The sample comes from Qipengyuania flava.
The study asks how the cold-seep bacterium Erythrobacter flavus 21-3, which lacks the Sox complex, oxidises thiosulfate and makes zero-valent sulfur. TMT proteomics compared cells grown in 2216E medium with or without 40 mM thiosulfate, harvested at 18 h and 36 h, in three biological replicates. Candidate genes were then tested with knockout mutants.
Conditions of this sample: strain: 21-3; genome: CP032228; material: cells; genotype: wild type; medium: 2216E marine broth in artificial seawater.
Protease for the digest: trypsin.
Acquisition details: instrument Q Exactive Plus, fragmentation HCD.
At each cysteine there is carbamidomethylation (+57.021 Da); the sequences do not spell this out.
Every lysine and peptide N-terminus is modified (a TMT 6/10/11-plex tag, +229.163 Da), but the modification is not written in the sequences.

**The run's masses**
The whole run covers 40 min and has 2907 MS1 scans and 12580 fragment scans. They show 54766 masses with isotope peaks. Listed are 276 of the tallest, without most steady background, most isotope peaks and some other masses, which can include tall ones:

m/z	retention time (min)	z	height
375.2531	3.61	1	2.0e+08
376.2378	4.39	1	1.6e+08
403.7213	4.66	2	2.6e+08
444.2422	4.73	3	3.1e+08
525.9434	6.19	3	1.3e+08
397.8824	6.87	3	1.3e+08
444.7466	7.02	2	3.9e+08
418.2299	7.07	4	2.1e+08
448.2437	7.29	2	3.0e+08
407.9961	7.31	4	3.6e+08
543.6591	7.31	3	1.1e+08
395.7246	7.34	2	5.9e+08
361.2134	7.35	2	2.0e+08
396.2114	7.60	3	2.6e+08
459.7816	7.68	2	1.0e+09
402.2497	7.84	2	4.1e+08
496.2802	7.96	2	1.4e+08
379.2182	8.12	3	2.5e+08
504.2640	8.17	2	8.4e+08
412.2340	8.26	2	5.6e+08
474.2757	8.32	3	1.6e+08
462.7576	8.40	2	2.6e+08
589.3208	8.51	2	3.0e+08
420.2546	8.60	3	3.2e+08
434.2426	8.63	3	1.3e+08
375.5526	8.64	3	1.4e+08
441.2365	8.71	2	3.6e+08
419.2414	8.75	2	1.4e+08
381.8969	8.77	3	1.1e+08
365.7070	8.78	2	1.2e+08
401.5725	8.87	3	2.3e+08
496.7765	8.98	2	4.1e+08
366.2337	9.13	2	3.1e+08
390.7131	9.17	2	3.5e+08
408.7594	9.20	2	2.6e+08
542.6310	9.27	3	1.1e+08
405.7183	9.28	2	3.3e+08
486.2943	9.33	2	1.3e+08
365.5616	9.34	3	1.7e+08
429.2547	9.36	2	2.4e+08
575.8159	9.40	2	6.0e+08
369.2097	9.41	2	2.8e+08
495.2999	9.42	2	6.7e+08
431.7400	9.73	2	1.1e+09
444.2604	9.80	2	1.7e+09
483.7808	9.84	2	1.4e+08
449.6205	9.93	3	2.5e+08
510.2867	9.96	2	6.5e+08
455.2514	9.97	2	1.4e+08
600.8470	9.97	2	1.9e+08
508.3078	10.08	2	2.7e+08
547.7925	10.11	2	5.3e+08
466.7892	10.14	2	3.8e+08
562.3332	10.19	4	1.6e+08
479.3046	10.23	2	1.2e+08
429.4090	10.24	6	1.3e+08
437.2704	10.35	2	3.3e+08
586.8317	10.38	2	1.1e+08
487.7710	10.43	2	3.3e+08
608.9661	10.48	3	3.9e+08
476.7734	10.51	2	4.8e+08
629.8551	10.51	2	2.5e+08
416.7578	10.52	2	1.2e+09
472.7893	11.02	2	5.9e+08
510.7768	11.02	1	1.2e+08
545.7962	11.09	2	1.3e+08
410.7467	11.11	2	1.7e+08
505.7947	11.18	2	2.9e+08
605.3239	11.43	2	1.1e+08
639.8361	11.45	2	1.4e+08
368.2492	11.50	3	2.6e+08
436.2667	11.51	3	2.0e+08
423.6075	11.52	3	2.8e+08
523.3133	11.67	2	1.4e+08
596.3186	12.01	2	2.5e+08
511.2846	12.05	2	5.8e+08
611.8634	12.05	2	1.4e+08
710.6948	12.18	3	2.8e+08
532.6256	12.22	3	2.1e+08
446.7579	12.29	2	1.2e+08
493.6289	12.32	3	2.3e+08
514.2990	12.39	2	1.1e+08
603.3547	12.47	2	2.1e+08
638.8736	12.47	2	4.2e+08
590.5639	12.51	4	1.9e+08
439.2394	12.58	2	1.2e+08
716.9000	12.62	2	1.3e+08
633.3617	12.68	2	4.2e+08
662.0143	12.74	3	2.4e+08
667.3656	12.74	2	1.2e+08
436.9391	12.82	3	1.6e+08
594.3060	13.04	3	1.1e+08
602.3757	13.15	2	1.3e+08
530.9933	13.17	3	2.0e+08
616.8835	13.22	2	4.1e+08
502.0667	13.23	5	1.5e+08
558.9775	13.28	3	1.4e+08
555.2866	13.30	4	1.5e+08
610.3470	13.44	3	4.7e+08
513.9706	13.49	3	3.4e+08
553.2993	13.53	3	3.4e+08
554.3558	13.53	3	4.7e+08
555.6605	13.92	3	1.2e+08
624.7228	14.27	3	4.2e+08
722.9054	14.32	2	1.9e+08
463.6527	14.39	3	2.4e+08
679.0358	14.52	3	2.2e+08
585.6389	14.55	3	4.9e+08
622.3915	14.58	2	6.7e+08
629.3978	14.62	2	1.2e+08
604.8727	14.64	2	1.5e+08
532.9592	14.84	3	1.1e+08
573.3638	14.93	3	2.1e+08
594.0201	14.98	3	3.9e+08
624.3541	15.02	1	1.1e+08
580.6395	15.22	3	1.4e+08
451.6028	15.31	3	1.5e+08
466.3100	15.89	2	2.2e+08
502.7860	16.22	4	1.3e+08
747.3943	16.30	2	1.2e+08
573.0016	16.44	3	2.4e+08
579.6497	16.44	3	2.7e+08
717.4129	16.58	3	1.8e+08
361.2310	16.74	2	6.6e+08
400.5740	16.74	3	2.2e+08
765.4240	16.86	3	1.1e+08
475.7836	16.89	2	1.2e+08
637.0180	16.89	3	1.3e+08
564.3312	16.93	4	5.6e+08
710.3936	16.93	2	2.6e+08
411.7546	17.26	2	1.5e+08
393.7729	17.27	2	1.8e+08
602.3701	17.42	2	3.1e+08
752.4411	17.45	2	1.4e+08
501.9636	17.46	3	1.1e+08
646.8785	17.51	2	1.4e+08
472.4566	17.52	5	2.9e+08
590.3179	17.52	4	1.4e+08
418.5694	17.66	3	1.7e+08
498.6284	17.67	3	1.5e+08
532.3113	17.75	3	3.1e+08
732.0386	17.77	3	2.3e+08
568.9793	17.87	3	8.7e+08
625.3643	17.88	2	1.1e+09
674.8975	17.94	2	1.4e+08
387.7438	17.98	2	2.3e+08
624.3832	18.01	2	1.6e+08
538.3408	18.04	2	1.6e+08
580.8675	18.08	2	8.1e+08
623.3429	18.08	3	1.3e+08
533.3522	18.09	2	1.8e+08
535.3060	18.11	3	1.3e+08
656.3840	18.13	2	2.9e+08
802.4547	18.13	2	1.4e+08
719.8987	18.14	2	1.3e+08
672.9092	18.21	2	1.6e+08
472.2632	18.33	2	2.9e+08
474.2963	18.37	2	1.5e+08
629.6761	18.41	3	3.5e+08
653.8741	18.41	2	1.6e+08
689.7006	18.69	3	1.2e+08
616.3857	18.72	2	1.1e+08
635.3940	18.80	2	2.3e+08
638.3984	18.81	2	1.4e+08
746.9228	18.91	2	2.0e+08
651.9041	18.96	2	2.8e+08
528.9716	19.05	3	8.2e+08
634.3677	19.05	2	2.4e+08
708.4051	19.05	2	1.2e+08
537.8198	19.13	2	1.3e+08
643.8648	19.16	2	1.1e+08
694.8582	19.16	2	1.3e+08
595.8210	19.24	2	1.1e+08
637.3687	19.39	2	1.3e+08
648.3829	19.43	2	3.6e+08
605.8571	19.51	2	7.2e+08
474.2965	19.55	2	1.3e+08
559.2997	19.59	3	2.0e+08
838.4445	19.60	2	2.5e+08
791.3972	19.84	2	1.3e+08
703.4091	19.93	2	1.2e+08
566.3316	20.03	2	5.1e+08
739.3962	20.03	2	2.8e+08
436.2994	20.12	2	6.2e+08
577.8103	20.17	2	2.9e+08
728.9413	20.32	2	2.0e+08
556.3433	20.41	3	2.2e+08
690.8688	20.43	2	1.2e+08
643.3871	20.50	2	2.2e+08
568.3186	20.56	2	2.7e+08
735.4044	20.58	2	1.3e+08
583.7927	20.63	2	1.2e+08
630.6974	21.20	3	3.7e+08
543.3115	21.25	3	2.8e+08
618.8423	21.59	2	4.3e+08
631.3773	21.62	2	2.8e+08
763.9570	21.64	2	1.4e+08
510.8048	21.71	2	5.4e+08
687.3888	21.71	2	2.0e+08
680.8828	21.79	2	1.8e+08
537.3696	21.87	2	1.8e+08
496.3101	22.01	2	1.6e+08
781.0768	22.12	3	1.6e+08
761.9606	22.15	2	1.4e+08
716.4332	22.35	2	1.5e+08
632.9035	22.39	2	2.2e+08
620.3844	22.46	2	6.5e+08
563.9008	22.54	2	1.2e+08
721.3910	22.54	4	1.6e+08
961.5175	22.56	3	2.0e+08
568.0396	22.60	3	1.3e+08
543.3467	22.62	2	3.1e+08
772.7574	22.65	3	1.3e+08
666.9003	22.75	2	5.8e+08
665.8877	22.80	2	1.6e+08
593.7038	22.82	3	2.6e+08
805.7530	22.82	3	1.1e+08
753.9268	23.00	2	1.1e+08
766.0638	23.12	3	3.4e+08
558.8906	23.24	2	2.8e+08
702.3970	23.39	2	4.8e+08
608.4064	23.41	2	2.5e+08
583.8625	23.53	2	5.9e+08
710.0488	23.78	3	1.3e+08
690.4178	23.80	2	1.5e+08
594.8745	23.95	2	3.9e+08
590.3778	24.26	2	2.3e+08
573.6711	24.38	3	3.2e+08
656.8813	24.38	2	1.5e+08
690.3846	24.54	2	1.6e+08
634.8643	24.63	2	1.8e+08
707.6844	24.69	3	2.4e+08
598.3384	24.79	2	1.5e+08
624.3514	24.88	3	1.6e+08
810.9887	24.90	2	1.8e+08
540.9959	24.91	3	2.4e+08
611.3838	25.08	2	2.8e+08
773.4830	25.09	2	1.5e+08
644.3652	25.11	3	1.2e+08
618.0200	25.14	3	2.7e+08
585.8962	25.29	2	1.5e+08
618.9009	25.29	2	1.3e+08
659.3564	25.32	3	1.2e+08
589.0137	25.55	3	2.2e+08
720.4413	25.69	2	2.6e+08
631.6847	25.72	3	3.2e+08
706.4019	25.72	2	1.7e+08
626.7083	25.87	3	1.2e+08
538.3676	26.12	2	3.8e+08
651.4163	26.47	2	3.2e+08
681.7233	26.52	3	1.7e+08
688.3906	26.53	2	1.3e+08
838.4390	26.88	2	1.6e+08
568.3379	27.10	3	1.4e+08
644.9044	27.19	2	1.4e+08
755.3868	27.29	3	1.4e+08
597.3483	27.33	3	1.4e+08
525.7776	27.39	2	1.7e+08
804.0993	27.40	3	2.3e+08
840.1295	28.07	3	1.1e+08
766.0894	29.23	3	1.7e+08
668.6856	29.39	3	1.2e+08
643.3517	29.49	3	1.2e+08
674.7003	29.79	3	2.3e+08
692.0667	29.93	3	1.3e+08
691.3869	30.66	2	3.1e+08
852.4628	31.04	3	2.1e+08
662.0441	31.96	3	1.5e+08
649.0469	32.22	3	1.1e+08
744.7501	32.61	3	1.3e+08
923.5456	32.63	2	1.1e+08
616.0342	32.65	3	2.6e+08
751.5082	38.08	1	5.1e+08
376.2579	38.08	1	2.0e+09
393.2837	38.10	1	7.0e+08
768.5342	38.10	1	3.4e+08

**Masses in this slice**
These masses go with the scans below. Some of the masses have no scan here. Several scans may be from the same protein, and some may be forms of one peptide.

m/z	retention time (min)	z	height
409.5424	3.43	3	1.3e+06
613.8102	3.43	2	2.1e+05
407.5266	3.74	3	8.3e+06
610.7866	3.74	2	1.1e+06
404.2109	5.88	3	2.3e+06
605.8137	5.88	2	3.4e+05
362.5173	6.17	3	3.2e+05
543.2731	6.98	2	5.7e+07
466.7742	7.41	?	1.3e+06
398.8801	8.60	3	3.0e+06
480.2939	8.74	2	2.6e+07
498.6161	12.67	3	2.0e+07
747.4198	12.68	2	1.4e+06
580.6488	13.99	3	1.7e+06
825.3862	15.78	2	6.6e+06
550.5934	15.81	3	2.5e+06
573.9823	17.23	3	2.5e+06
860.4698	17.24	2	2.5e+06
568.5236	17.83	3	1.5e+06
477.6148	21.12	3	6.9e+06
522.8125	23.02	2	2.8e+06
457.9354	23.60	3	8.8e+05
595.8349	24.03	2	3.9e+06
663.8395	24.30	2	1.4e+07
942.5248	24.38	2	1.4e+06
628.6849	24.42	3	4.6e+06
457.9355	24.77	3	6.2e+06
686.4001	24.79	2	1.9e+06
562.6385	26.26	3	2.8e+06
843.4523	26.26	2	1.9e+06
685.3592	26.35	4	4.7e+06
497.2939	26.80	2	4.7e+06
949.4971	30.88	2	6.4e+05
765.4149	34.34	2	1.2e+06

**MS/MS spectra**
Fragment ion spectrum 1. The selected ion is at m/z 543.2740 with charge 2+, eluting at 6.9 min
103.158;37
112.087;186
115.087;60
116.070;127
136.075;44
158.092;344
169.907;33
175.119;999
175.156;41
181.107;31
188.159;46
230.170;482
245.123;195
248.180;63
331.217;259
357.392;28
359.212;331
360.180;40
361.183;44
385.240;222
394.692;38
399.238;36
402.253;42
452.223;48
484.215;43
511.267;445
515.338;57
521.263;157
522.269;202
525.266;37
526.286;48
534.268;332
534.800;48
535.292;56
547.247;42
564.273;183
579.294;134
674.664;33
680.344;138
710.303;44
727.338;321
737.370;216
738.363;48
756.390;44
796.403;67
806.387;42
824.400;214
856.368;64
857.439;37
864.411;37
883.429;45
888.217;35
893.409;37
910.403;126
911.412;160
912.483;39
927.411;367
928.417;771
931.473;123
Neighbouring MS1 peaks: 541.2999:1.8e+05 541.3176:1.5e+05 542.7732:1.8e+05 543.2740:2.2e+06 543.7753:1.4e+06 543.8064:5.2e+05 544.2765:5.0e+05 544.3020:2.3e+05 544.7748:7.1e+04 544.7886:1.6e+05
Proposed sequence: EYGTGSSR (high)
From: Aconitate hydratase (acnA, A0A5P6N9M9, Qipengyuania flava)
Fragment assignments:
m/z 112.09: immonium R-NH3
m/z 136.08: immonium Y
m/z 158.09: y1-NH3
m/z 175.12: y1
m/z 230.17: tag ion
m/z 245.12: y2-NH3
m/z 331.22: a1
m/z 359.21: b1
m/z 522.27: b2
m/z 534.27: precursor-H2O++
m/z 547.25: y6-NH3
m/z 564.27: y6
m/z 579.29: b3
m/z 680.34: b4
m/z 710.30: y7-NH3
m/z 727.34: y7
m/z 737.37: b5
m/z 796.40: a6
m/z 806.39: b6-H2O
m/z 824.40: b6
m/z 893.41: b7-H2O

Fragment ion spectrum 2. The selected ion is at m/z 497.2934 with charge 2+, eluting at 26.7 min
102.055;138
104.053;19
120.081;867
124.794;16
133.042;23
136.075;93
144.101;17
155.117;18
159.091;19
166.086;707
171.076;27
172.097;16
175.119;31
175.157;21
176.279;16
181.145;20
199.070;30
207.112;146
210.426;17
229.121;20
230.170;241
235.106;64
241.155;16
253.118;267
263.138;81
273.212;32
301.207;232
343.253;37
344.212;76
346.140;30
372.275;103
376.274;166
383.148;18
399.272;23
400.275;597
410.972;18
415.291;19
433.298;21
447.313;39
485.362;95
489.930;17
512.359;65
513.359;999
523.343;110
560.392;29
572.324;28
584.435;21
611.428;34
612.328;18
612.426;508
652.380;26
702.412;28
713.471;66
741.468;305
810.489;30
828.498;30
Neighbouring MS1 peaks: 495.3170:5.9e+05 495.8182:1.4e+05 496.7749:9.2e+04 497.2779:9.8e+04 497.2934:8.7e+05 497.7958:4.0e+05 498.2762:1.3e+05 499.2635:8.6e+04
Proposed sequence: AVIVESF (high)
From: Aconitate hydratase (acnA, A0A5P6N9M9, Qipengyuania flava)
Fragment assignments:
m/z 102.06: immonium E
m/z 120.08: immonium F
m/z 166.09: y1
m/z 230.17: tag ion
m/z 235.11: y2-H2O
m/z 253.12: y2
m/z 273.21: a1
m/z 301.21: b1
m/z 400.28: b2
m/z 485.36: a3
m/z 513.36: b3
m/z 584.44: a4
m/z 612.43: b4
m/z 713.47: a5
m/z 741.47: b5
m/z 810.49: b6-H2O
m/z 828.50: b6

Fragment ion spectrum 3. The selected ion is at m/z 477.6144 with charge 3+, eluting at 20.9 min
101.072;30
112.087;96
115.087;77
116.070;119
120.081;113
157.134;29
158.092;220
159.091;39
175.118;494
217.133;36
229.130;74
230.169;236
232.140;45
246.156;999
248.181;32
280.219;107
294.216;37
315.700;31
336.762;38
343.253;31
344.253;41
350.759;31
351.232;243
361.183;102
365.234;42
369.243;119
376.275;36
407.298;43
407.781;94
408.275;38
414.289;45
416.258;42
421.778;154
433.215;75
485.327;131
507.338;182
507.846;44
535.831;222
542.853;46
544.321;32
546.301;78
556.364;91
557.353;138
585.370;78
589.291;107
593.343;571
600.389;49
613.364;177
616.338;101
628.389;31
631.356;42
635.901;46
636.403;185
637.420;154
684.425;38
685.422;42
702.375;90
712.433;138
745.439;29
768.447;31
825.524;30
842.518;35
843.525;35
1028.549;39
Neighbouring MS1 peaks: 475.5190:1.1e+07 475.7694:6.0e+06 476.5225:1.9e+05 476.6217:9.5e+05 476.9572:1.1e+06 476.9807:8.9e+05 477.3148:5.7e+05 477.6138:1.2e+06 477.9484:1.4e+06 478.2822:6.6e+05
Proposed sequence: RPFVLLDDAR (high)
From: Probable branched-chain-amino-acid aminotransferase (pabB, A0A5P6N971, Qipengyuania flava)
Fragment assignments:
m/z 112.09: immonium R-NH3
m/z 120.08: immonium F
m/z 158.09: y1-NH3
m/z 175.12: y1
m/z 229.13: y2-NH3
m/z 230.17: tag ion
m/z 246.16: y2
m/z 315.70: b3++
m/z 361.18: y3
m/z 365.23: b4++
m/z 421.78: b5++
m/z 535.83: b7++
m/z 589.29: y5
m/z 593.34: b8++
m/z 613.36: b3-NH3
m/z 702.38: y6
m/z 712.43: b4-NH3
m/z 825.52: b5-NH3
Likely interfering peptide: LAAAQLSGALQR, 3+, precursor 476.62. Ions: b2 414.29, y3 416.26, b3 485.33, y5 544.32, b4 556.36, y6 631.36, b5 684.43

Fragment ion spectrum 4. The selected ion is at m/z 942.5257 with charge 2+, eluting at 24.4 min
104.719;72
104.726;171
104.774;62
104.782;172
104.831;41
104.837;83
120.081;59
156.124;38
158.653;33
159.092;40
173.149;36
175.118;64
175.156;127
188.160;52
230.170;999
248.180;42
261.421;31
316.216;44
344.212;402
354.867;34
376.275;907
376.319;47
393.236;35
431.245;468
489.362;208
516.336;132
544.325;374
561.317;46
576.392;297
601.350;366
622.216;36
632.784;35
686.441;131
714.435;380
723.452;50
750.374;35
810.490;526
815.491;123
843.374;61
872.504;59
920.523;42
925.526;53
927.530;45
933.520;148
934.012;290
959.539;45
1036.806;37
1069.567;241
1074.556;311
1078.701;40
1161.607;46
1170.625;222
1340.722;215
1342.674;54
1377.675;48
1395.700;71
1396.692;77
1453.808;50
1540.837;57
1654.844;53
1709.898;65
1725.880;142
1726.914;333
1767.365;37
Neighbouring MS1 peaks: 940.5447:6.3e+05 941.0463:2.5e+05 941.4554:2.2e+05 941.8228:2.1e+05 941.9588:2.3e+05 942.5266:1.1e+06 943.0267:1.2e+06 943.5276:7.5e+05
Proposed sequence: NSLGLTGSDSFSIK (high)
From: Aconitate hydratase (acnA, A0A5P6N9M9, Qipengyuania flava)
Fragment assignments:
m/z 120.08: immonium F
m/z 230.17: tag ion
m/z 316.22: a1
m/z 344.21: b1
m/z 376.28: y1
m/z 431.25: b2
m/z 489.36: y2
m/z 516.34: a3
m/z 544.33: b3
m/z 576.39: y3
m/z 601.35: b4
m/z 686.44: a5
m/z 714.44: b5
m/z 723.45: y4
m/z 810.49: y5
m/z 815.49: b6
m/z 872.50: b7
m/z 925.53: y6
m/z 933.52: precursor-H2O++
m/z 934.01: precursor-NH3++
m/z 959.54: b8
m/z 1069.57: y8
m/z 1074.56: b9
m/z 1161.61: b10
m/z 1170.63: y9
m/z 1340.72: y11
m/z 1377.68: b12-H2O
m/z 1395.70: b12
m/z 1396.69: b12 M+1
m/z 1453.81: y12
m/z 1540.84: y13

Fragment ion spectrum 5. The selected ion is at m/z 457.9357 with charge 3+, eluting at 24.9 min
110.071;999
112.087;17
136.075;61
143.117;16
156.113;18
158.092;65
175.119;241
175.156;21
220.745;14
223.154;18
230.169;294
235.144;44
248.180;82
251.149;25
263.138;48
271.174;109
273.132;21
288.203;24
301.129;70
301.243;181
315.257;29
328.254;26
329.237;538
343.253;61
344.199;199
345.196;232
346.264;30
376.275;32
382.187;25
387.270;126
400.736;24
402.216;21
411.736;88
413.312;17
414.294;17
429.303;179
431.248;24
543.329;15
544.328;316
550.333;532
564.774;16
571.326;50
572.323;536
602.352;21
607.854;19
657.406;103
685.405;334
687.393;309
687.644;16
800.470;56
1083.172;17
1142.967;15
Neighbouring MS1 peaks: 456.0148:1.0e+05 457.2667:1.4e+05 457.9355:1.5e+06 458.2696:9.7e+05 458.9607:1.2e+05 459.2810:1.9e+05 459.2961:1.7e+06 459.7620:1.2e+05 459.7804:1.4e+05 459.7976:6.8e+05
Proposed sequence: N[+0.9840]GGILHYVLR (high)
From: Aconitate hydratase (acnA, A0A5P6N9M9, Qipengyuania flava)
Fragment assignments:
m/z 110.07: immonium H
m/z 112.09: immonium R-NH3
m/z 136.08: immonium Y
m/z 158.09: y1-NH3
m/z 175.12: y1
m/z 223.15: int(LH-CO)
m/z 230.17: tag ion
m/z 235.14: int(YV-CO)
m/z 251.15: int(LH)
m/z 263.14: int(YV)
m/z 271.17: y2-NH3
m/z 273.13: int(HY-CO)
m/z 288.20: y2
m/z 301.13: int(HY)
m/z 344.20: y5++
m/z 345.20: b1
m/z 387.27: y3
m/z 400.74: y6++
m/z 402.22: b2
m/z 411.74: b6++
m/z 431.25: a3
m/z 544.33: a4
m/z 550.33: y4
m/z 572.32: b4
m/z 657.41: a5
m/z 685.41: b5
m/z 687.39: y5
m/z 800.47: y6

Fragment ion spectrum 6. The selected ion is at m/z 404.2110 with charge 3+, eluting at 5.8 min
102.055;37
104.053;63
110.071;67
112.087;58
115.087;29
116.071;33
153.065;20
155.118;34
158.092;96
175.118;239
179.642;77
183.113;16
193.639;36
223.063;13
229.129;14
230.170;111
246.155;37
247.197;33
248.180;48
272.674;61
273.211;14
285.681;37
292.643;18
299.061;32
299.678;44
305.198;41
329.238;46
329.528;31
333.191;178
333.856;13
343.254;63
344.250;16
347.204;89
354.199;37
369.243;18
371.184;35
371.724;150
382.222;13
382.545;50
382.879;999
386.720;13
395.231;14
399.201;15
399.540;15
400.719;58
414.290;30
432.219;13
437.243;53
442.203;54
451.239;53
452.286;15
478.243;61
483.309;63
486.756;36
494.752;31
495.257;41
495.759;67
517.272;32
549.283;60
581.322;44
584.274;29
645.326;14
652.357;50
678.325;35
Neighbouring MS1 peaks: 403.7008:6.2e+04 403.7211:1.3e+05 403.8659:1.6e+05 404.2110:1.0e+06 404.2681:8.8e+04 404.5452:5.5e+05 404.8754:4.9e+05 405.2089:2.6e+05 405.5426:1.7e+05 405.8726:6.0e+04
Proposed sequence: RM[+15.9949]EAMTAR (high)
From: Glycoside hydrolase family 15 protein (D0Y83_13320, A0A222ET81, Qipengyuania flava)
Fragment assignments:
m/z 102.06: immonium E
m/z 104.05: immonium M
m/z 112.09: immonium R-NH3
m/z 158.09: y1-NH3
m/z 175.12: y1
m/z 193.64: b1++
m/z 229.13: y2-NH3
m/z 230.17: tag ion
m/z 246.16: y2
m/z 347.20: y3
m/z 382.88: precursor-CH4SO+++
m/z 478.24: y4
m/z 549.28: y5
m/z 645.33: b3-NH3
m/z 678.33: y6

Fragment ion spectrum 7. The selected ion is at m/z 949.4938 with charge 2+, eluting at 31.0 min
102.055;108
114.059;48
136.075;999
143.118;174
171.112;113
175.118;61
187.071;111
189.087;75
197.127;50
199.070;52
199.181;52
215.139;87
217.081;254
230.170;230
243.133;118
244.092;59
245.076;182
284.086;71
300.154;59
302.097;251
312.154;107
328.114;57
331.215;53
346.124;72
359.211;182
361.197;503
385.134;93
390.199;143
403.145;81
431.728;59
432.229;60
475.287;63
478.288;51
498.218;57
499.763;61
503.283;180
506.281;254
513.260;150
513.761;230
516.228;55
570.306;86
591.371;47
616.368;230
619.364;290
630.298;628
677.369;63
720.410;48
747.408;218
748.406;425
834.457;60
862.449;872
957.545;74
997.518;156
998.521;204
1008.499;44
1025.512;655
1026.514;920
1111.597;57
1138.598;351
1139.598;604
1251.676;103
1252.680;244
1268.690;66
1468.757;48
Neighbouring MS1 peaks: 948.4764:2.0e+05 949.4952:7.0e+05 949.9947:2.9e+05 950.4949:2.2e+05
Proposed sequence: CIIMPLPVDPGDWR (high)
From: Probable branched-chain-amino-acid aminotransferase (pabB, A0A5P6N971, Qipengyuania flava)
Fragment assignments:
m/z 175.12: y1
m/z 230.17: tag ion
m/z 361.20: y2
m/z 390.20: b1
m/z 475.29: a2
m/z 503.28: b2
m/z 616.37: b3
m/z 630.30: y5
m/z 747.41: b4
m/z 957.55: b6
m/z 1268.69: b9

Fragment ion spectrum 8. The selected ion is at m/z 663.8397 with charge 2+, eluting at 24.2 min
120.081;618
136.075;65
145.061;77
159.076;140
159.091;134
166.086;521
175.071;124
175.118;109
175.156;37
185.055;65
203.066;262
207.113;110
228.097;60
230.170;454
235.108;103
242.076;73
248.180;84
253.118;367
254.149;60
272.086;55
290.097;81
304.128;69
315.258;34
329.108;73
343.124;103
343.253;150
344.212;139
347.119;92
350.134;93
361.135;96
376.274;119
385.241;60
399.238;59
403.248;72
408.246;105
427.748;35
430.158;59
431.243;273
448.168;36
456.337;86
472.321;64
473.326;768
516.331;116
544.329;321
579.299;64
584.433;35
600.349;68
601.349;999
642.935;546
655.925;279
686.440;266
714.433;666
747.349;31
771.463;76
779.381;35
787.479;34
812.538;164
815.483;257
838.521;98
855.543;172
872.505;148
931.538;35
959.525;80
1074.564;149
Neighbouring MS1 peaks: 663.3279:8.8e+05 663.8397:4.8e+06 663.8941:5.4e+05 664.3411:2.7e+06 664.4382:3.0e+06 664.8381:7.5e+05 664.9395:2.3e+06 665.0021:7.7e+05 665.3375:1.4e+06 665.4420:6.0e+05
Against scan 4, the neutral mass is about 557.37 Da lighter. Recurring here: scan 4's b1, b2, b3, b4, b5, b6, b7 and b9. Shifted by that mass: that scan's y4 to 166.09 (y1 here), y5 to 253.12 (y2 here).
Proposed sequence: NSLGLTGSDSF (high)
From: Aconitate hydratase (acnA, A0A5P6N9M9, Qipengyuania flava)
Fragment assignments:
m/z 120.08: immonium F
m/z 145.06: int(GS)
m/z 159.08: int(TG)
m/z 166.09: y1
m/z 175.07: int(SD-CO)
m/z 185.06: int(SD-H2O)
m/z 203.07: int(SD)
m/z 230.17: tag ion
m/z 235.11: y2-H2O
m/z 253.12: y2
m/z 272.09: int(SDS-H2O)
m/z 290.10: int(SDS)
m/z 344.21: b1
m/z 347.12: int(GSDS)
m/z 350.13: y3-H2O
m/z 361.14: int(TGSD)
m/z 385.24: int(LGLT)
m/z 403.25: a2
m/z 431.24: b2
m/z 516.33: a3
m/z 544.33: b3
m/z 601.35: b4
m/z 686.44: a5
m/z 714.43: b5
m/z 815.48: b6
m/z 872.51: b7
m/z 1074.56: b9

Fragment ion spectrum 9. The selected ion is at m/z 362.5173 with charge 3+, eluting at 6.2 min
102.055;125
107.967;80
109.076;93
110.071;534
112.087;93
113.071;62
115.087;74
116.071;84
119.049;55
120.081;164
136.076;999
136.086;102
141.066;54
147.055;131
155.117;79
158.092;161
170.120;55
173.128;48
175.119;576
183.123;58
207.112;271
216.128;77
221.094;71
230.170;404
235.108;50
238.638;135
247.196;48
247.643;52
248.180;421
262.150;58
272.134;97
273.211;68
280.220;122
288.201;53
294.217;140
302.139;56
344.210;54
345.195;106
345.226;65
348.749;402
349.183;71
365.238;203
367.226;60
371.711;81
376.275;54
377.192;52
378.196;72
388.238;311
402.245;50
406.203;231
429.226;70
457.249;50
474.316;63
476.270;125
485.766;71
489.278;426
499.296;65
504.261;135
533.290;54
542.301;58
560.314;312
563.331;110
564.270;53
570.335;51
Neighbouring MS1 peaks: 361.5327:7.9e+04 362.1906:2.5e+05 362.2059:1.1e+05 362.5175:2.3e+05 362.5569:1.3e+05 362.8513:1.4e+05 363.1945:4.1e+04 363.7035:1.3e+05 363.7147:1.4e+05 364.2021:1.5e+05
Proposed sequence: EYGTGSSR (fairly high)
From: Aconitate hydratase (acnA, A0A5P6N9M9, Qipengyuania flava)
Fragment assignments:
m/z 102.06: immonium E
m/z 112.09: immonium R-NH3
m/z 136.08: immonium Y
m/z 158.09: y1-NH3
m/z 175.12: y1
m/z 230.17: tag ion
m/z 262.15: y2
m/z 349.18: y3
m/z 406.20: y4
m/z 504.26: b2-H2O
m/z 564.27: y6

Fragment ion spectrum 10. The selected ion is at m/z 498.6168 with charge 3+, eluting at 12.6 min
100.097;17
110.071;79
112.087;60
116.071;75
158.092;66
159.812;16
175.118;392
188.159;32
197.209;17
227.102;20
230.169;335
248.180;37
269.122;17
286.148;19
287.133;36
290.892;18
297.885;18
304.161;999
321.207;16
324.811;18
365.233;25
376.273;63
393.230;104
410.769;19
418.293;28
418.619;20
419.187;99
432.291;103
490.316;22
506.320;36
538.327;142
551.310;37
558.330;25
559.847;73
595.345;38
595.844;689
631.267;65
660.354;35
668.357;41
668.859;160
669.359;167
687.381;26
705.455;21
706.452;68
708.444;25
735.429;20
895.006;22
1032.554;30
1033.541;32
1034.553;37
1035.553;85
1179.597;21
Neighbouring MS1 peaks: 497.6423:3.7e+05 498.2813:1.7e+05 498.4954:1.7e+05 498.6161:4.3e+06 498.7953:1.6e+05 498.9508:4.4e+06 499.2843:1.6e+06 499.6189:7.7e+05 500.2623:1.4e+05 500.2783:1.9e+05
Proposed sequence: YLKPDDER (high)
From: Glycoside hydrolase family 15 protein (D0Y83_13320, A0A222ET81, Qipengyuania flava)
Fragment assignments:
m/z 112.09: immonium R-NH3
m/z 158.09: y1-NH3
m/z 175.12: y1
m/z 230.17: tag ion
m/z 286.15: y2-H2O
m/z 287.13: y2-NH3
m/z 304.16: y2
m/z 365.23: a1
m/z 393.23: b1
m/z 419.19: y3
m/z 432.29: b3++
m/z 506.32: b2
m/z 538.33: b5++
m/z 551.31: y7++
m/z 595.84: b6++
m/z 631.27: y5
m/z 660.35: b7++

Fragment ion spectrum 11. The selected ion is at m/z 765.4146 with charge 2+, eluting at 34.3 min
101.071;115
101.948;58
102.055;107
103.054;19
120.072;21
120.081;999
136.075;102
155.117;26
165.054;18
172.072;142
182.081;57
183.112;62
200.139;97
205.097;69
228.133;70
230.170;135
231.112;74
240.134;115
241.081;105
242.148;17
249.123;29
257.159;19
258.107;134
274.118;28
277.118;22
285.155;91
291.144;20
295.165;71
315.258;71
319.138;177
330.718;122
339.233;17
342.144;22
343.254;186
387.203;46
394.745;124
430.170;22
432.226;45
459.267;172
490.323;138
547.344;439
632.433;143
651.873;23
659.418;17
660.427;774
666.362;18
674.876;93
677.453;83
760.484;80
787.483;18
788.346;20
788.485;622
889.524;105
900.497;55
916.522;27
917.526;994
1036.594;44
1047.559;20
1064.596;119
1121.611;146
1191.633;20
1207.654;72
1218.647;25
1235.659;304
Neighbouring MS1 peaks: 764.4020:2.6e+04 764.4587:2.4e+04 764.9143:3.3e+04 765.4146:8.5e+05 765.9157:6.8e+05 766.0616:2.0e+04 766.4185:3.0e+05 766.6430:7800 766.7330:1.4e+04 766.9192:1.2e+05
Proposed sequence: LFGLQEFGNIY (high)
From: O-acetylhomoserine aminocarboxypropyltransferase (cysD_1, A0A3T1CI37, Qipengyuania flava)
Fragment assignments:
m/z 101.07: immonium Q
m/z 102.06: immonium E
m/z 120.08: immonium F
m/z 136.08: immonium Y
m/z 172.07: int(GN)
m/z 182.08: y1
m/z 200.14: int(NI-CO)
m/z 205.10: int(FG)
m/z 228.13: int(NI)
m/z 230.17: tag ion
m/z 242.15: int(LQ)
m/z 249.12: int(EF-CO)
m/z 258.11: int(QE)
m/z 277.12: int(EF)
m/z 285.16: int(GNI)
m/z 295.17: y2
m/z 315.26: a1
m/z 319.14: int(FGN)
m/z 343.25: b1
m/z 432.23: int(FGNI)
m/z 490.32: b2
m/z 547.34: b3
m/z 632.43: a4
m/z 660.43: b4
m/z 788.49: b5
m/z 900.50: b6-NH3
m/z 917.53: b6
m/z 1036.59: a7
m/z 1047.56: b7-NH3
m/z 1064.60: b7
m/z 1121.61: b8
m/z 1235.66: b9

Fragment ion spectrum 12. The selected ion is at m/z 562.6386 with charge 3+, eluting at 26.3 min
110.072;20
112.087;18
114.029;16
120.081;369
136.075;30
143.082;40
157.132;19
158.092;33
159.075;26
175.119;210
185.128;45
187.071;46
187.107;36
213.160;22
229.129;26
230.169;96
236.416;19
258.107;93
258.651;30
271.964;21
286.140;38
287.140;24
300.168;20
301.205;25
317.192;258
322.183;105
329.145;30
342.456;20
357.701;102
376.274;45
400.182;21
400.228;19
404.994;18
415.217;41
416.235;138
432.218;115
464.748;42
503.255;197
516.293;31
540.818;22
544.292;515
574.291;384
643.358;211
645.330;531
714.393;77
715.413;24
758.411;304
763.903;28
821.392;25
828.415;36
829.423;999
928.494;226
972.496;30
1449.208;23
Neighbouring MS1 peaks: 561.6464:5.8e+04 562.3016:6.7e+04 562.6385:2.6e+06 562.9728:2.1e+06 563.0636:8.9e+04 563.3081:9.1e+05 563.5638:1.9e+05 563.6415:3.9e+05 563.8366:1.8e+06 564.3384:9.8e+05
Proposed sequence: ADQVADVLAAADAAR (high)
From: Probable branched-chain-amino-acid aminotransferase (pabB, A0A5P6N971, Qipengyuania flava)
Fragment assignments:
m/z 112.09: immonium R-NH3
m/z 143.08: int(AA)
m/z 157.13: int(LA-CO)
m/z 158.09: y1-NH3
m/z 159.08: int(AD-CO)
m/z 175.12: y1
m/z 185.13: int(LA)
m/z 187.07: int(AD)
m/z 213.16: int(VL)
m/z 229.13: y2-NH3
m/z 230.17: tag ion
m/z 258.11: int(AAD)
m/z 286.14: int(VAD)
m/z 300.17: y3-NH3
m/z 301.21: b1
m/z 317.19: y3
m/z 329.15: int(AAAD)
m/z 416.24: b2
m/z 432.22: y4
m/z 503.26: y5
m/z 516.29: a3
m/z 544.29: b3
m/z 574.29: y6
m/z 643.36: b4
m/z 645.33: y7
m/z 714.39: b5
m/z 758.41: y8
m/z 829.42: b6
m/z 928.49: b7
m/z 972.50: y10

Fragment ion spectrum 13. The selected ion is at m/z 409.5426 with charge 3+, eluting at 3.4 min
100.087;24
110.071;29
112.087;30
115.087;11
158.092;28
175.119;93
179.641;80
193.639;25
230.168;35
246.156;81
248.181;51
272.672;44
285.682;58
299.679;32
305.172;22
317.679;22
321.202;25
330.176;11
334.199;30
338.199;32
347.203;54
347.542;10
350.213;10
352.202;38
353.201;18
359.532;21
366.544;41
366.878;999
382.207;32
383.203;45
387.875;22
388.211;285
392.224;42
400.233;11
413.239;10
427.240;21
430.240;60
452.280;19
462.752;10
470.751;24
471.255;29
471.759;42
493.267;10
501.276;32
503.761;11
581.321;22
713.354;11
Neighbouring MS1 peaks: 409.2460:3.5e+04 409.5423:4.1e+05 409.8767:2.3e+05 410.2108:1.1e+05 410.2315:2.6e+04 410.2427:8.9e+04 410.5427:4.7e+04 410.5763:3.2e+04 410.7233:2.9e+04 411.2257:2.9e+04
Relative to scan 6, the neutral mass is about 15.99 Da heavier. The peaks in common include scan 6's b1++, y1, y2 and y3.
Proposed sequence: RM[+15.9949]EAM[+15.9949]TAR (fairly high)
From: Glycoside hydrolase family 15 protein (D0Y83_13320, A0A222ET81, Qipengyuania flava)
Fragment assignments:
m/z 112.09: immonium R-NH3
m/z 158.09: y1-NH3
m/z 175.12: y1
m/z 193.64: b1++
m/z 230.17: tag ion
m/z 246.16: y2
m/z 330.18: y3-NH3
m/z 347.20: y3
m/z 388.21: precursor-CH4SO+++
m/z 430.24: y4-CH4SO
m/z 501.28: y5-CH4SO

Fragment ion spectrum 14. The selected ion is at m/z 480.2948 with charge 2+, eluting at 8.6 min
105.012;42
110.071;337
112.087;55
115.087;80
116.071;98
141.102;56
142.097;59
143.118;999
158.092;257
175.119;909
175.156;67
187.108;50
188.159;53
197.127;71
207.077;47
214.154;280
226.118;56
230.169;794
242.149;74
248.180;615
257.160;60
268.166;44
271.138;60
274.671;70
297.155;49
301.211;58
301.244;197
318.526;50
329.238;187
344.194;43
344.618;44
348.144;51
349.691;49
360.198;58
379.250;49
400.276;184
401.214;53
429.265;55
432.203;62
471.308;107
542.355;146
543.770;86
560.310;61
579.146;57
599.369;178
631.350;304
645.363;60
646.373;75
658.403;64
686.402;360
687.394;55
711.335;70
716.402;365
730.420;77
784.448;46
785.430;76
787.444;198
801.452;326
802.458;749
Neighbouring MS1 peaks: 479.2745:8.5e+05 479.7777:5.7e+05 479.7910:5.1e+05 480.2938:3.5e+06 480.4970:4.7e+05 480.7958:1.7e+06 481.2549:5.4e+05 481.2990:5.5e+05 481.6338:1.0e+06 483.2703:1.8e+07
Proposed sequence: VAAAGSVR (high)
From: Probable branched-chain-amino-acid aminotransferase (pabB, A0A5P6N971, Qipengyuania flava)
Fragment assignments:
m/z 112.09: immonium R-NH3
m/z 158.09: y1-NH3
m/z 175.12: y1
m/z 230.17: tag ion
m/z 257.16: y2-NH3
m/z 271.14: int(AAAG)
m/z 301.24: a1
m/z 329.24: b1
m/z 344.19: y3-NH3
m/z 400.28: b2
m/z 401.21: y4-NH3
m/z 471.31: b3
m/z 560.31: y6
m/z 599.37: b5
m/z 631.35: y7
m/z 658.40: a6
m/z 686.40: b6

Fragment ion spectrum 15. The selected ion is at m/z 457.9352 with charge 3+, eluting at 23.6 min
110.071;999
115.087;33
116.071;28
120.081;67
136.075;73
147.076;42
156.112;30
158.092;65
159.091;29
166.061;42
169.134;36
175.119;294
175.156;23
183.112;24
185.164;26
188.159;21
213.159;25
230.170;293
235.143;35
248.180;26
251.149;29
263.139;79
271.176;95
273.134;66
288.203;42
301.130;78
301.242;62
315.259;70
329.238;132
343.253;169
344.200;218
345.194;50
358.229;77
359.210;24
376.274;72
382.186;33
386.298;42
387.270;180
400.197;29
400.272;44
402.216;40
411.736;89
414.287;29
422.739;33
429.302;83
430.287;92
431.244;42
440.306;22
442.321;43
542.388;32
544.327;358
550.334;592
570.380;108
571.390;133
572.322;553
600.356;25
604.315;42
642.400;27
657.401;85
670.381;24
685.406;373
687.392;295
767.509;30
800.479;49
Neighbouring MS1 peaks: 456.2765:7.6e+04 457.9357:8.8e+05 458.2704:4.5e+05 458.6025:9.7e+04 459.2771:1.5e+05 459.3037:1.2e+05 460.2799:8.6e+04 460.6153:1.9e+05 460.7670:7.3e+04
The same precursor as scan 5. The peaks in common include scan 5's b6++, y1, y2, y3, y4, y5, y5++ and y6.
Proposed sequence: N[+0.9840]GGILHYVLR (high)
From: Aconitate hydratase (acnA, A0A5P6N9M9, Qipengyuania flava)
Fragment assignments:
m/z 110.07: immonium H
m/z 136.08: immonium Y
m/z 158.09: y1-NH3
m/z 175.12: y1
m/z 185.16: int(VL-CO)
m/z 213.16: int(VL)
m/z 230.17: tag ion
m/z 235.14: int(YV-CO)
m/z 251.15: int(LH)
m/z 263.14: int(YV)
m/z 271.18: y2-NH3
m/z 273.13: int(HY-CO)
m/z 288.20: y2
m/z 301.13: int(HY)
m/z 344.20: y5++
m/z 345.19: b1
m/z 387.27: y3
m/z 400.20: int(HYV)
m/z 402.22: b2
m/z 411.74: b6++
m/z 431.24: a3
m/z 544.33: a4
m/z 550.33: y4
m/z 572.32: b4
m/z 685.41: b5
m/z 687.39: y5
m/z 800.48: y6

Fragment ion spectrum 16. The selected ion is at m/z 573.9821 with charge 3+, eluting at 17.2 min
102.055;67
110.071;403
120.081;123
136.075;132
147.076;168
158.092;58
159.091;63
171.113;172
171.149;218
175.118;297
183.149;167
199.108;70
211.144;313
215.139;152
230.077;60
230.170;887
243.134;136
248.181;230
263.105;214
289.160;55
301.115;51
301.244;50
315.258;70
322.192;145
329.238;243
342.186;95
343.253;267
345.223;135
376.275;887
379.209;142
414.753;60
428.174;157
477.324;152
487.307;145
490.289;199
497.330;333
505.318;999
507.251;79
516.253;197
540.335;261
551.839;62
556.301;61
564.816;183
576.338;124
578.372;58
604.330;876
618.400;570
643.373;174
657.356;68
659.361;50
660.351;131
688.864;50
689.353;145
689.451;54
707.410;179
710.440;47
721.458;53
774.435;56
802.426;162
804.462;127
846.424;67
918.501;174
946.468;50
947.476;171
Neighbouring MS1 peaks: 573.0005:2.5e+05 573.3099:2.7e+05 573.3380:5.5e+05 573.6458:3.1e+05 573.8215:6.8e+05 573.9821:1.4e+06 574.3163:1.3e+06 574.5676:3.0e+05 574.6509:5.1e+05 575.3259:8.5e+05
Proposed sequence: IM[+15.9949]NPTNDALEK (high)
From: O-acetylhomoserine aminocarboxypropyltransferase (cysD_1, A0A3T1CI37, Qipengyuania flava)
Fragment assignments:
m/z 102.06: immonium E
m/z 230.17: tag ion
m/z 301.12: int(NDA)
m/z 315.26: a1
m/z 343.25: b1
m/z 345.22: y4++
m/z 376.28: y1
m/z 428.17: int(PTND)
m/z 487.31: y2-H2O
m/z 490.29: b2
m/z 505.32: y2
m/z 540.34: b3-CH4SO
m/z 576.34: a3
m/z 604.33: b3
m/z 618.40: y3
m/z 689.35: y10++
m/z 774.44: a5
m/z 802.43: b5
m/z 804.46: y5
m/z 918.50: y6

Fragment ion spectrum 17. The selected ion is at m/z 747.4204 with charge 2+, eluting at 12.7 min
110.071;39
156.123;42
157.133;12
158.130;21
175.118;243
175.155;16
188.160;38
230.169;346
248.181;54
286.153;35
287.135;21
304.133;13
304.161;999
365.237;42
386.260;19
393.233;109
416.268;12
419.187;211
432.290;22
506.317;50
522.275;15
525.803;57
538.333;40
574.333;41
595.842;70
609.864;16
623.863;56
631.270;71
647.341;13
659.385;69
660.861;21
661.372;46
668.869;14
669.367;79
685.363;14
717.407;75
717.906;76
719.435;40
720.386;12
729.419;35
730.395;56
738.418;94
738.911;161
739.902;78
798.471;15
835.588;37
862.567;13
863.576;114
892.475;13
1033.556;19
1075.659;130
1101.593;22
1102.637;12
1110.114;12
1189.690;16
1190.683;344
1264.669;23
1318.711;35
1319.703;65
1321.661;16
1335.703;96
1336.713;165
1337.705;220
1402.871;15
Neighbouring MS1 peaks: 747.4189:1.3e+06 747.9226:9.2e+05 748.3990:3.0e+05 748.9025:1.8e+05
The same neutral mass as scan 10, at another charge and at about the same time. Recurring here: that scan's b1, b2, b5++, b6++, y1, y2, y3 and y5.
Proposed sequence: YLKPDDER (high)
From: Glycoside hydrolase family 15 protein (D0Y83_13320, A0A222ET81, Qipengyuania flava)
Fragment assignments:
m/z 175.12: y1
m/z 230.17: tag ion
m/z 286.15: y2-H2O
m/z 287.14: y2-NH3
m/z 304.16: y2
m/z 365.24: a1
m/z 393.23: b1
m/z 419.19: y3
m/z 506.32: b2
m/z 538.33: b5++
m/z 595.84: b6++
m/z 631.27: y5
m/z 738.42: precursor-H2O++
m/z 738.91: precursor-NH3++
m/z 835.59: a3
m/z 863.58: b3
m/z 1075.66: b5
m/z 1101.59: y7
m/z 1190.68: b6
m/z 1319.70: b7

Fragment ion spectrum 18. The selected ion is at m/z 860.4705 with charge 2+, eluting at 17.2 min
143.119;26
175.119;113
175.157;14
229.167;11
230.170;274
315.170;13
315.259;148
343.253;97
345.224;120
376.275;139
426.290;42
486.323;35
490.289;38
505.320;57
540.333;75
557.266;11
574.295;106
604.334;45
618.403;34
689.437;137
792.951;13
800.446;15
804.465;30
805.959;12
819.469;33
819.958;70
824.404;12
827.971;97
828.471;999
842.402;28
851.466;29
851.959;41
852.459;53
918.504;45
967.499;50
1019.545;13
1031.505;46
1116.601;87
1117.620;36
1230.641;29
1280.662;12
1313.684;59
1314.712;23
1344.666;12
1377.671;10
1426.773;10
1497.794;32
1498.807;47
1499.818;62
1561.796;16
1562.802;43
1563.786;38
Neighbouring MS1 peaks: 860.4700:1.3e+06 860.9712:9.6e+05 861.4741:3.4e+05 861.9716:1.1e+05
Same neutral mass as scan 16, in a different charge state and at about the same time. The peaks in common include that scan's b1, b2, b3, y1, y2, y3, y5 and y6.
Proposed sequence: IM[+15.9949]NPTNDALEK (high)
From: O-acetylhomoserine aminocarboxypropyltransferase (cysD_1, A0A3T1CI37, Qipengyuania flava)
Fragment assignments:
m/z 230.17: tag ion
m/z 315.26: a1
m/z 343.25: b1
m/z 376.28: y1
m/z 426.29: b2-CH4SO
m/z 490.29: b2
m/z 505.32: y2
m/z 540.33: b3-CH4SO
m/z 604.33: b3
m/z 618.40: y3
m/z 689.44: y4
m/z 804.47: y5
m/z 828.47: precursor-CH4SO++
m/z 851.47: precursor-H2O++
m/z 851.96: precursor-NH3++
m/z 852.46: precursor-NH3++ M+1
m/z 918.50: y6
m/z 967.50: b7-CH4SO
m/z 1019.55: y7
m/z 1031.51: b7
m/z 1116.60: y8
m/z 1230.64: y9
m/z 1280.66: b10-CH4SO
m/z 1313.68: y10-CH4SO
m/z 1344.67: b10
m/z 1377.67: y10

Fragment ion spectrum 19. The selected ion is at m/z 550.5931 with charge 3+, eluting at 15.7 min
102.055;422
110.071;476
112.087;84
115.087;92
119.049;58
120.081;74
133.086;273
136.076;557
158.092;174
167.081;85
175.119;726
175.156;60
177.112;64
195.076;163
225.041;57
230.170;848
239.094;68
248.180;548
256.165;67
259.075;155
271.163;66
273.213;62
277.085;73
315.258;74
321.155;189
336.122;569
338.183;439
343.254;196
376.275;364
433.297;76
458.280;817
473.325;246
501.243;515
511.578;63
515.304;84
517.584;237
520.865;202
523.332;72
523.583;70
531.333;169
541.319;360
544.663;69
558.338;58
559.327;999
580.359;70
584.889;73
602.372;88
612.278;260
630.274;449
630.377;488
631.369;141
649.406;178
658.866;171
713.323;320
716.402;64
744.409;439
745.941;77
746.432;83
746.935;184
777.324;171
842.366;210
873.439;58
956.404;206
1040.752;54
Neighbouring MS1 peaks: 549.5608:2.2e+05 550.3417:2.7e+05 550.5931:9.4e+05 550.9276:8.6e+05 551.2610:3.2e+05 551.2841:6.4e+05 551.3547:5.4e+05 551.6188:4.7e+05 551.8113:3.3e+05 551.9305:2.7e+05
Proposed sequence: IDTANEM[+15.9949]EYYR (high)
From: Aconitate hydratase (acnA, A0A5P6N9M9, Qipengyuania flava)
Fragment assignments:
m/z 102.06: immonium E
m/z 112.09: immonium R-NH3
m/z 136.08: immonium Y
m/z 158.09: y1-NH3
m/z 175.12: y1
m/z 230.17: tag ion
m/z 259.08: int(EM[+15.9949]-H2O)
m/z 277.09: int(EM[+15.9949])
m/z 315.26: a1
m/z 321.16: y2-NH3
m/z 338.18: y2
m/z 343.25: b1
m/z 458.28: b2
m/z 501.24: y3
m/z 531.33: a3
m/z 541.32: b3-H2O
m/z 559.33: b3
m/z 612.28: y4-H2O
m/z 713.32: y5-CH4SO
m/z 744.41: b5
m/z 777.32: y5
m/z 842.37: y6-CH4SO
m/z 956.40: y7-CH4SO

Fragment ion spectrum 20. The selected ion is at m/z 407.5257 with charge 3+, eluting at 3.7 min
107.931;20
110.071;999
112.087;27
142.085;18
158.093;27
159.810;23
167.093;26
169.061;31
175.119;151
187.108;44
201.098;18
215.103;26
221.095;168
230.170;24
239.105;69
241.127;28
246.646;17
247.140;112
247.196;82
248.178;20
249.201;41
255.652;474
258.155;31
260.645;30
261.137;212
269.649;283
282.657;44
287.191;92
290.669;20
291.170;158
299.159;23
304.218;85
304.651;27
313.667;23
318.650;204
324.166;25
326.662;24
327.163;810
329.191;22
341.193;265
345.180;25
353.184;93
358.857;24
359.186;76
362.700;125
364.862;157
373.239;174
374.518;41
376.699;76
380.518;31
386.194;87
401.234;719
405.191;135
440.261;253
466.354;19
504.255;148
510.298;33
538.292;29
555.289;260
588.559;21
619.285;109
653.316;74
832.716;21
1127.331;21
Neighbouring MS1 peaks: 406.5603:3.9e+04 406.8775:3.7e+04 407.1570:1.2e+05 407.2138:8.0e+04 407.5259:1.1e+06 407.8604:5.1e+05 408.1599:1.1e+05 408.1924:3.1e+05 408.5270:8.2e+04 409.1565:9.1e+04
Proposed sequence: GNHDVM[+15.9949]M[+15.9949]R (fairly high)
From: Aconitate hydratase (acnA, A0A5P6N9M9, Qipengyuania flava)
Fragment assignments:
m/z 110.07: immonium H
m/z 112.09: immonium R-NH3
m/z 158.09: y1-NH3
m/z 175.12: y1
m/z 187.11: int(DV-CO)
m/z 215.10: int(DV)
m/z 230.17: tag ion
m/z 258.16: y2-CH4SO
m/z 260.65: b3-H2O++
m/z 261.14: b3-NH3++
m/z 269.65: b3++
m/z 287.19: b1
m/z 318.65: b4-NH3++
m/z 327.16: b4++
m/z 373.24: a2
m/z 376.70: b5++
m/z 386.19: precursor-CH4SO+++
m/z 401.23: b2
m/z 405.19: y3-CH4SO
m/z 510.30: a3
m/z 538.29: b3
m/z 619.29: y5-CH4SO
m/z 653.32: b4

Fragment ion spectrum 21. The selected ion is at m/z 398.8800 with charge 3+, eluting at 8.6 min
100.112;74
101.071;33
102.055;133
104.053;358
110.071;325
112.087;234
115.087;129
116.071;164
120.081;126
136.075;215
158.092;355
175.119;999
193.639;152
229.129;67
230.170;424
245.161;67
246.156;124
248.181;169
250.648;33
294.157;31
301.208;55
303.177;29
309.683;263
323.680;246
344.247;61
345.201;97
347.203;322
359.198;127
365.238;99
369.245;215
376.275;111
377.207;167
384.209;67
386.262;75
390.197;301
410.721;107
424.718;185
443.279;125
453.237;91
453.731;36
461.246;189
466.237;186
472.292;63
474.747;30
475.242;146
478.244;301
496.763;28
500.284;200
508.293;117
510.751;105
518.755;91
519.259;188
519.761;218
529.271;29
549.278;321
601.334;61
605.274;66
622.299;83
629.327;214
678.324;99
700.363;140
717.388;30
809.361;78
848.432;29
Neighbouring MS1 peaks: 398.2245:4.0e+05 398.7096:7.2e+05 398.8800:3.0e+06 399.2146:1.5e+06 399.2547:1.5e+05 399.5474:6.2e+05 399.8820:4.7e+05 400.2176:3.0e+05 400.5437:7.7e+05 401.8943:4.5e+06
Compared with scan 6, this peptide measures about 15.99 Da lighter. Shared peaks include scan 6's b1++, y1, y2, y3, y4, y5 and y6.
Proposed sequence: RMEAMTAR (high)
From: Glycoside hydrolase family 15 protein (D0Y83_13320, A0A222ET81, Qipengyuania flava)
Fragment assignments:
m/z 102.06: immonium E
m/z 104.05: immonium M
m/z 112.09: immonium R-NH3
m/z 158.09: y1-NH3
m/z 175.12: y1
m/z 193.64: b1++
m/z 229.13: y2-NH3
m/z 230.17: tag ion
m/z 246.16: y2
m/z 250.65: b2-NH3++
m/z 323.68: b3++
m/z 347.20: y3
m/z 359.20: b4++
m/z 424.72: b5++
m/z 466.24: b6-H2O++
m/z 475.24: b6++
m/z 478.24: y4
m/z 500.28: b2-NH3
m/z 549.28: y5
m/z 629.33: b3-NH3
m/z 678.32: y6
m/z 700.36: b4-NH3
m/z 717.39: b4
m/z 809.36: y7
m/z 848.43: b5

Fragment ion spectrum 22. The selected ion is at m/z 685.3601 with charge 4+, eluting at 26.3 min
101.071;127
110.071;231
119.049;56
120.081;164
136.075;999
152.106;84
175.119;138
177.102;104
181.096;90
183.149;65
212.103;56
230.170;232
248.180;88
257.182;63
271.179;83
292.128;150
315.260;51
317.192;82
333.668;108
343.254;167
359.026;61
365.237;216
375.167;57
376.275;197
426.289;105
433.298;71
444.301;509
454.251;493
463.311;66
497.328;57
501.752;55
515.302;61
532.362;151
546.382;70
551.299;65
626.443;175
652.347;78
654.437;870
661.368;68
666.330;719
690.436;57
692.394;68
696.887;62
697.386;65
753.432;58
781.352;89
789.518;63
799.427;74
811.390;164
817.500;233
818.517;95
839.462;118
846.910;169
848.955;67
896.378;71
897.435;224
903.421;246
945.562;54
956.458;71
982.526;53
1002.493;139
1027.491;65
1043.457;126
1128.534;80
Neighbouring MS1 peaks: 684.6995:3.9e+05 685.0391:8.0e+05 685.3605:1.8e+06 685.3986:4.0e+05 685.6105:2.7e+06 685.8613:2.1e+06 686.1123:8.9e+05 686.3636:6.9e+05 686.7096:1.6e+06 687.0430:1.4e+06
Proposed sequence: ARITPIYQTASYVFDDPDHAAR picked at isotope +2 (medium)
From: O-acetylhomoserine aminocarboxypropyltransferase (cysD_1, A0A3T1CI37, Qipengyuania flava), if the peptide is right
Fragment assignments:
m/z 101.07: immonium Q
m/z 110.07: immonium H
m/z 120.08: immonium F
m/z 136.08: immonium Y
m/z 175.12: y1
m/z 230.17: tag ion
m/z 317.19: y3
m/z 333.67: y6++
m/z 454.25: y4
m/z 666.33: y6
m/z 781.35: y7
m/z 896.38: y8
m/z 1043.46: y9

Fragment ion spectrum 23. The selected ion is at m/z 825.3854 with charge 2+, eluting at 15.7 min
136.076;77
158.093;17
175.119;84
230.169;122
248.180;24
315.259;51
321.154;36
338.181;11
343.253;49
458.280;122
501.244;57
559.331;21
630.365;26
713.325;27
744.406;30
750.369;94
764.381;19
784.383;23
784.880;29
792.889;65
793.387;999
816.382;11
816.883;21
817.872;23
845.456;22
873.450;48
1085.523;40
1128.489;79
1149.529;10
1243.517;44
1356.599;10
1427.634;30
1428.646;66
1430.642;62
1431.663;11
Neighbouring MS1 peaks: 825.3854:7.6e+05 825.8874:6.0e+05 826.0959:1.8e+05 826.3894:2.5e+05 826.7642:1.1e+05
Same neutral mass as scan 19, in a different charge state and at about the same time. Shared peaks include that scan's b1, b2, b3, b5, y1, y2 and y3.
Proposed sequence: IDTANEM[+15.9949]EYYR (high)
From: Aconitate hydratase (acnA, A0A5P6N9M9, Qipengyuania flava)
Fragment assignments:
m/z 136.08: immonium Y
m/z 158.09: y1-NH3
m/z 175.12: y1
m/z 230.17: tag ion
m/z 315.26: a1
m/z 321.15: y2-NH3
m/z 338.18: y2
m/z 343.25: b1
m/z 458.28: b2
m/z 501.24: y3
m/z 559.33: b3
m/z 630.37: b4
m/z 713.33: y5-CH4SO
m/z 744.41: b5
m/z 793.39: precursor-CH4SO++
m/z 816.38: precursor-H2O++
m/z 845.46: a6
m/z 873.45: b6
m/z 1085.52: b8-CH4SO
m/z 1128.49: y9-CH4SO
m/z 1149.53: b8
m/z 1243.52: y10-CH4SO

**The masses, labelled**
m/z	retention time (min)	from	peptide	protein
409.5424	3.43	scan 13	RM[+15.9949]EAM[+15.9949]TAR	Glycoside hydrolase family 15 protein (A0A222ET81)
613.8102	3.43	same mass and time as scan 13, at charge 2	RM[+15.9949]EAM[+15.9949]TAR	Glycoside hydrolase family 15 protein (A0A222ET81)
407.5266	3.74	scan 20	GNHDVM[+15.9949]M[+15.9949]R	acnA
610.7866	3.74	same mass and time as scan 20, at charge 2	GNHDVM[+15.9949]M[+15.9949]R	acnA
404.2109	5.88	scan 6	RM[+15.9949]EAMTAR	Glycoside hydrolase family 15 protein (A0A222ET81)
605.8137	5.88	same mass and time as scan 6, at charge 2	RM[+15.9949]EAMTAR	Glycoside hydrolase family 15 protein (A0A222ET81)
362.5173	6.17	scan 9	EYGTGSSR	acnA
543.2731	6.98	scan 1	EYGTGSSR	acnA
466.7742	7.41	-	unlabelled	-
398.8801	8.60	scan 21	RMEAMTAR	Glycoside hydrolase family 15 protein (A0A222ET81)
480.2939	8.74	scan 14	VAAAGSVR	pabB
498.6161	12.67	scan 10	YLKPDDER	Glycoside hydrolase family 15 protein (A0A222ET81)
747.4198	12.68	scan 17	YLKPDDER	Glycoside hydrolase family 15 protein (A0A222ET81)
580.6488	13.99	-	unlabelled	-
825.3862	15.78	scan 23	IDTANEM[+15.9949]EYYR	acnA
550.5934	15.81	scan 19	IDTANEM[+15.9949]EYYR	acnA
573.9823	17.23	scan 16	IM[+15.9949]NPTNDALEK	O-acetylhomoserine aminocarboxypropyltransferase (A0A3T1CI37)
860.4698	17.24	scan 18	IM[+15.9949]NPTNDALEK	O-acetylhomoserine aminocarboxypropyltransferase (A0A3T1CI37)
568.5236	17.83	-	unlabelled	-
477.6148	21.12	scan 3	RPFVLLDDAR	pabB
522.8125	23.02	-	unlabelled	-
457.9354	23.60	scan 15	N[+0.9840]GGILHYVLR	acnA
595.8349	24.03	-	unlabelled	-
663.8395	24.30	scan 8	NSLGLTGSDSF	acnA
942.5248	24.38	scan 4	NSLGLTGSDSFSIK	acnA
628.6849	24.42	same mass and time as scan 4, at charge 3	NSLGLTGSDSFSIK	acnA
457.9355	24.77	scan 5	N[+0.9840]GGILHYVLR	acnA
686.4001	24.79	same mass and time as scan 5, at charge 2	N[+0.9840]GGILHYVLR	acnA
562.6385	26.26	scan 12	ADQVADVLAAADAAR	pabB
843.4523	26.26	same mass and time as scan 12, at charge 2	ADQVADVLAAADAAR	pabB
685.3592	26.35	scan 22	ARITPIYQTASYVFDDPDHAAR picked at isotope +2 (uncertain)	O-acetylhomoserine aminocarboxypropyltransferase (A0A3T1CI37), if the peptide is right
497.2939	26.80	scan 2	AVIVESF	acnA
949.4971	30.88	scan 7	CIIMPLPVDPGDWR	pabB
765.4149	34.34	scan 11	LFGLQEFGNIY	O-acetylhomoserine aminocarboxypropyltransferase (A0A3T1CI37)

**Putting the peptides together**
- Scans 1, 2, 4, 5, 8, 9, 15, 19, 20 and 23: 7 peptides of Aconitate hydratase (acnA, A0A5P6N9M9, Qipengyuania flava). These scans cover residues 712-719, 770-777, 791-797, 822-835 and 866-886 of its 891 residues.
- Scans 3, 7, 12 and 14: 4 peptides of Probable branched-chain-amino-acid aminotransferase (pabB, A0A5P6N971, Qipengyuania flava). These scans cover residues 5-14, 36-50, 253-260 and 484-497 of its 603 residues.
- Scans 6, 10, 13, 17 and 21: 2 peptides of Glycoside hydrolase family 15 protein (D0Y83_13320, A0A222ET81, Qipengyuania flava). These scans cover residues 197-204 and 478-485 of its 595 residues.
- Scans 11, 16 and 18: 2 peptides of O-acetylhomoserine aminocarboxypropyltransferase (cysD_1, A0A3T1CI37, Qipengyuania flava). These scans cover residues 45-55 and 58-68 of its 428 residues. Scan 22 may belong here too.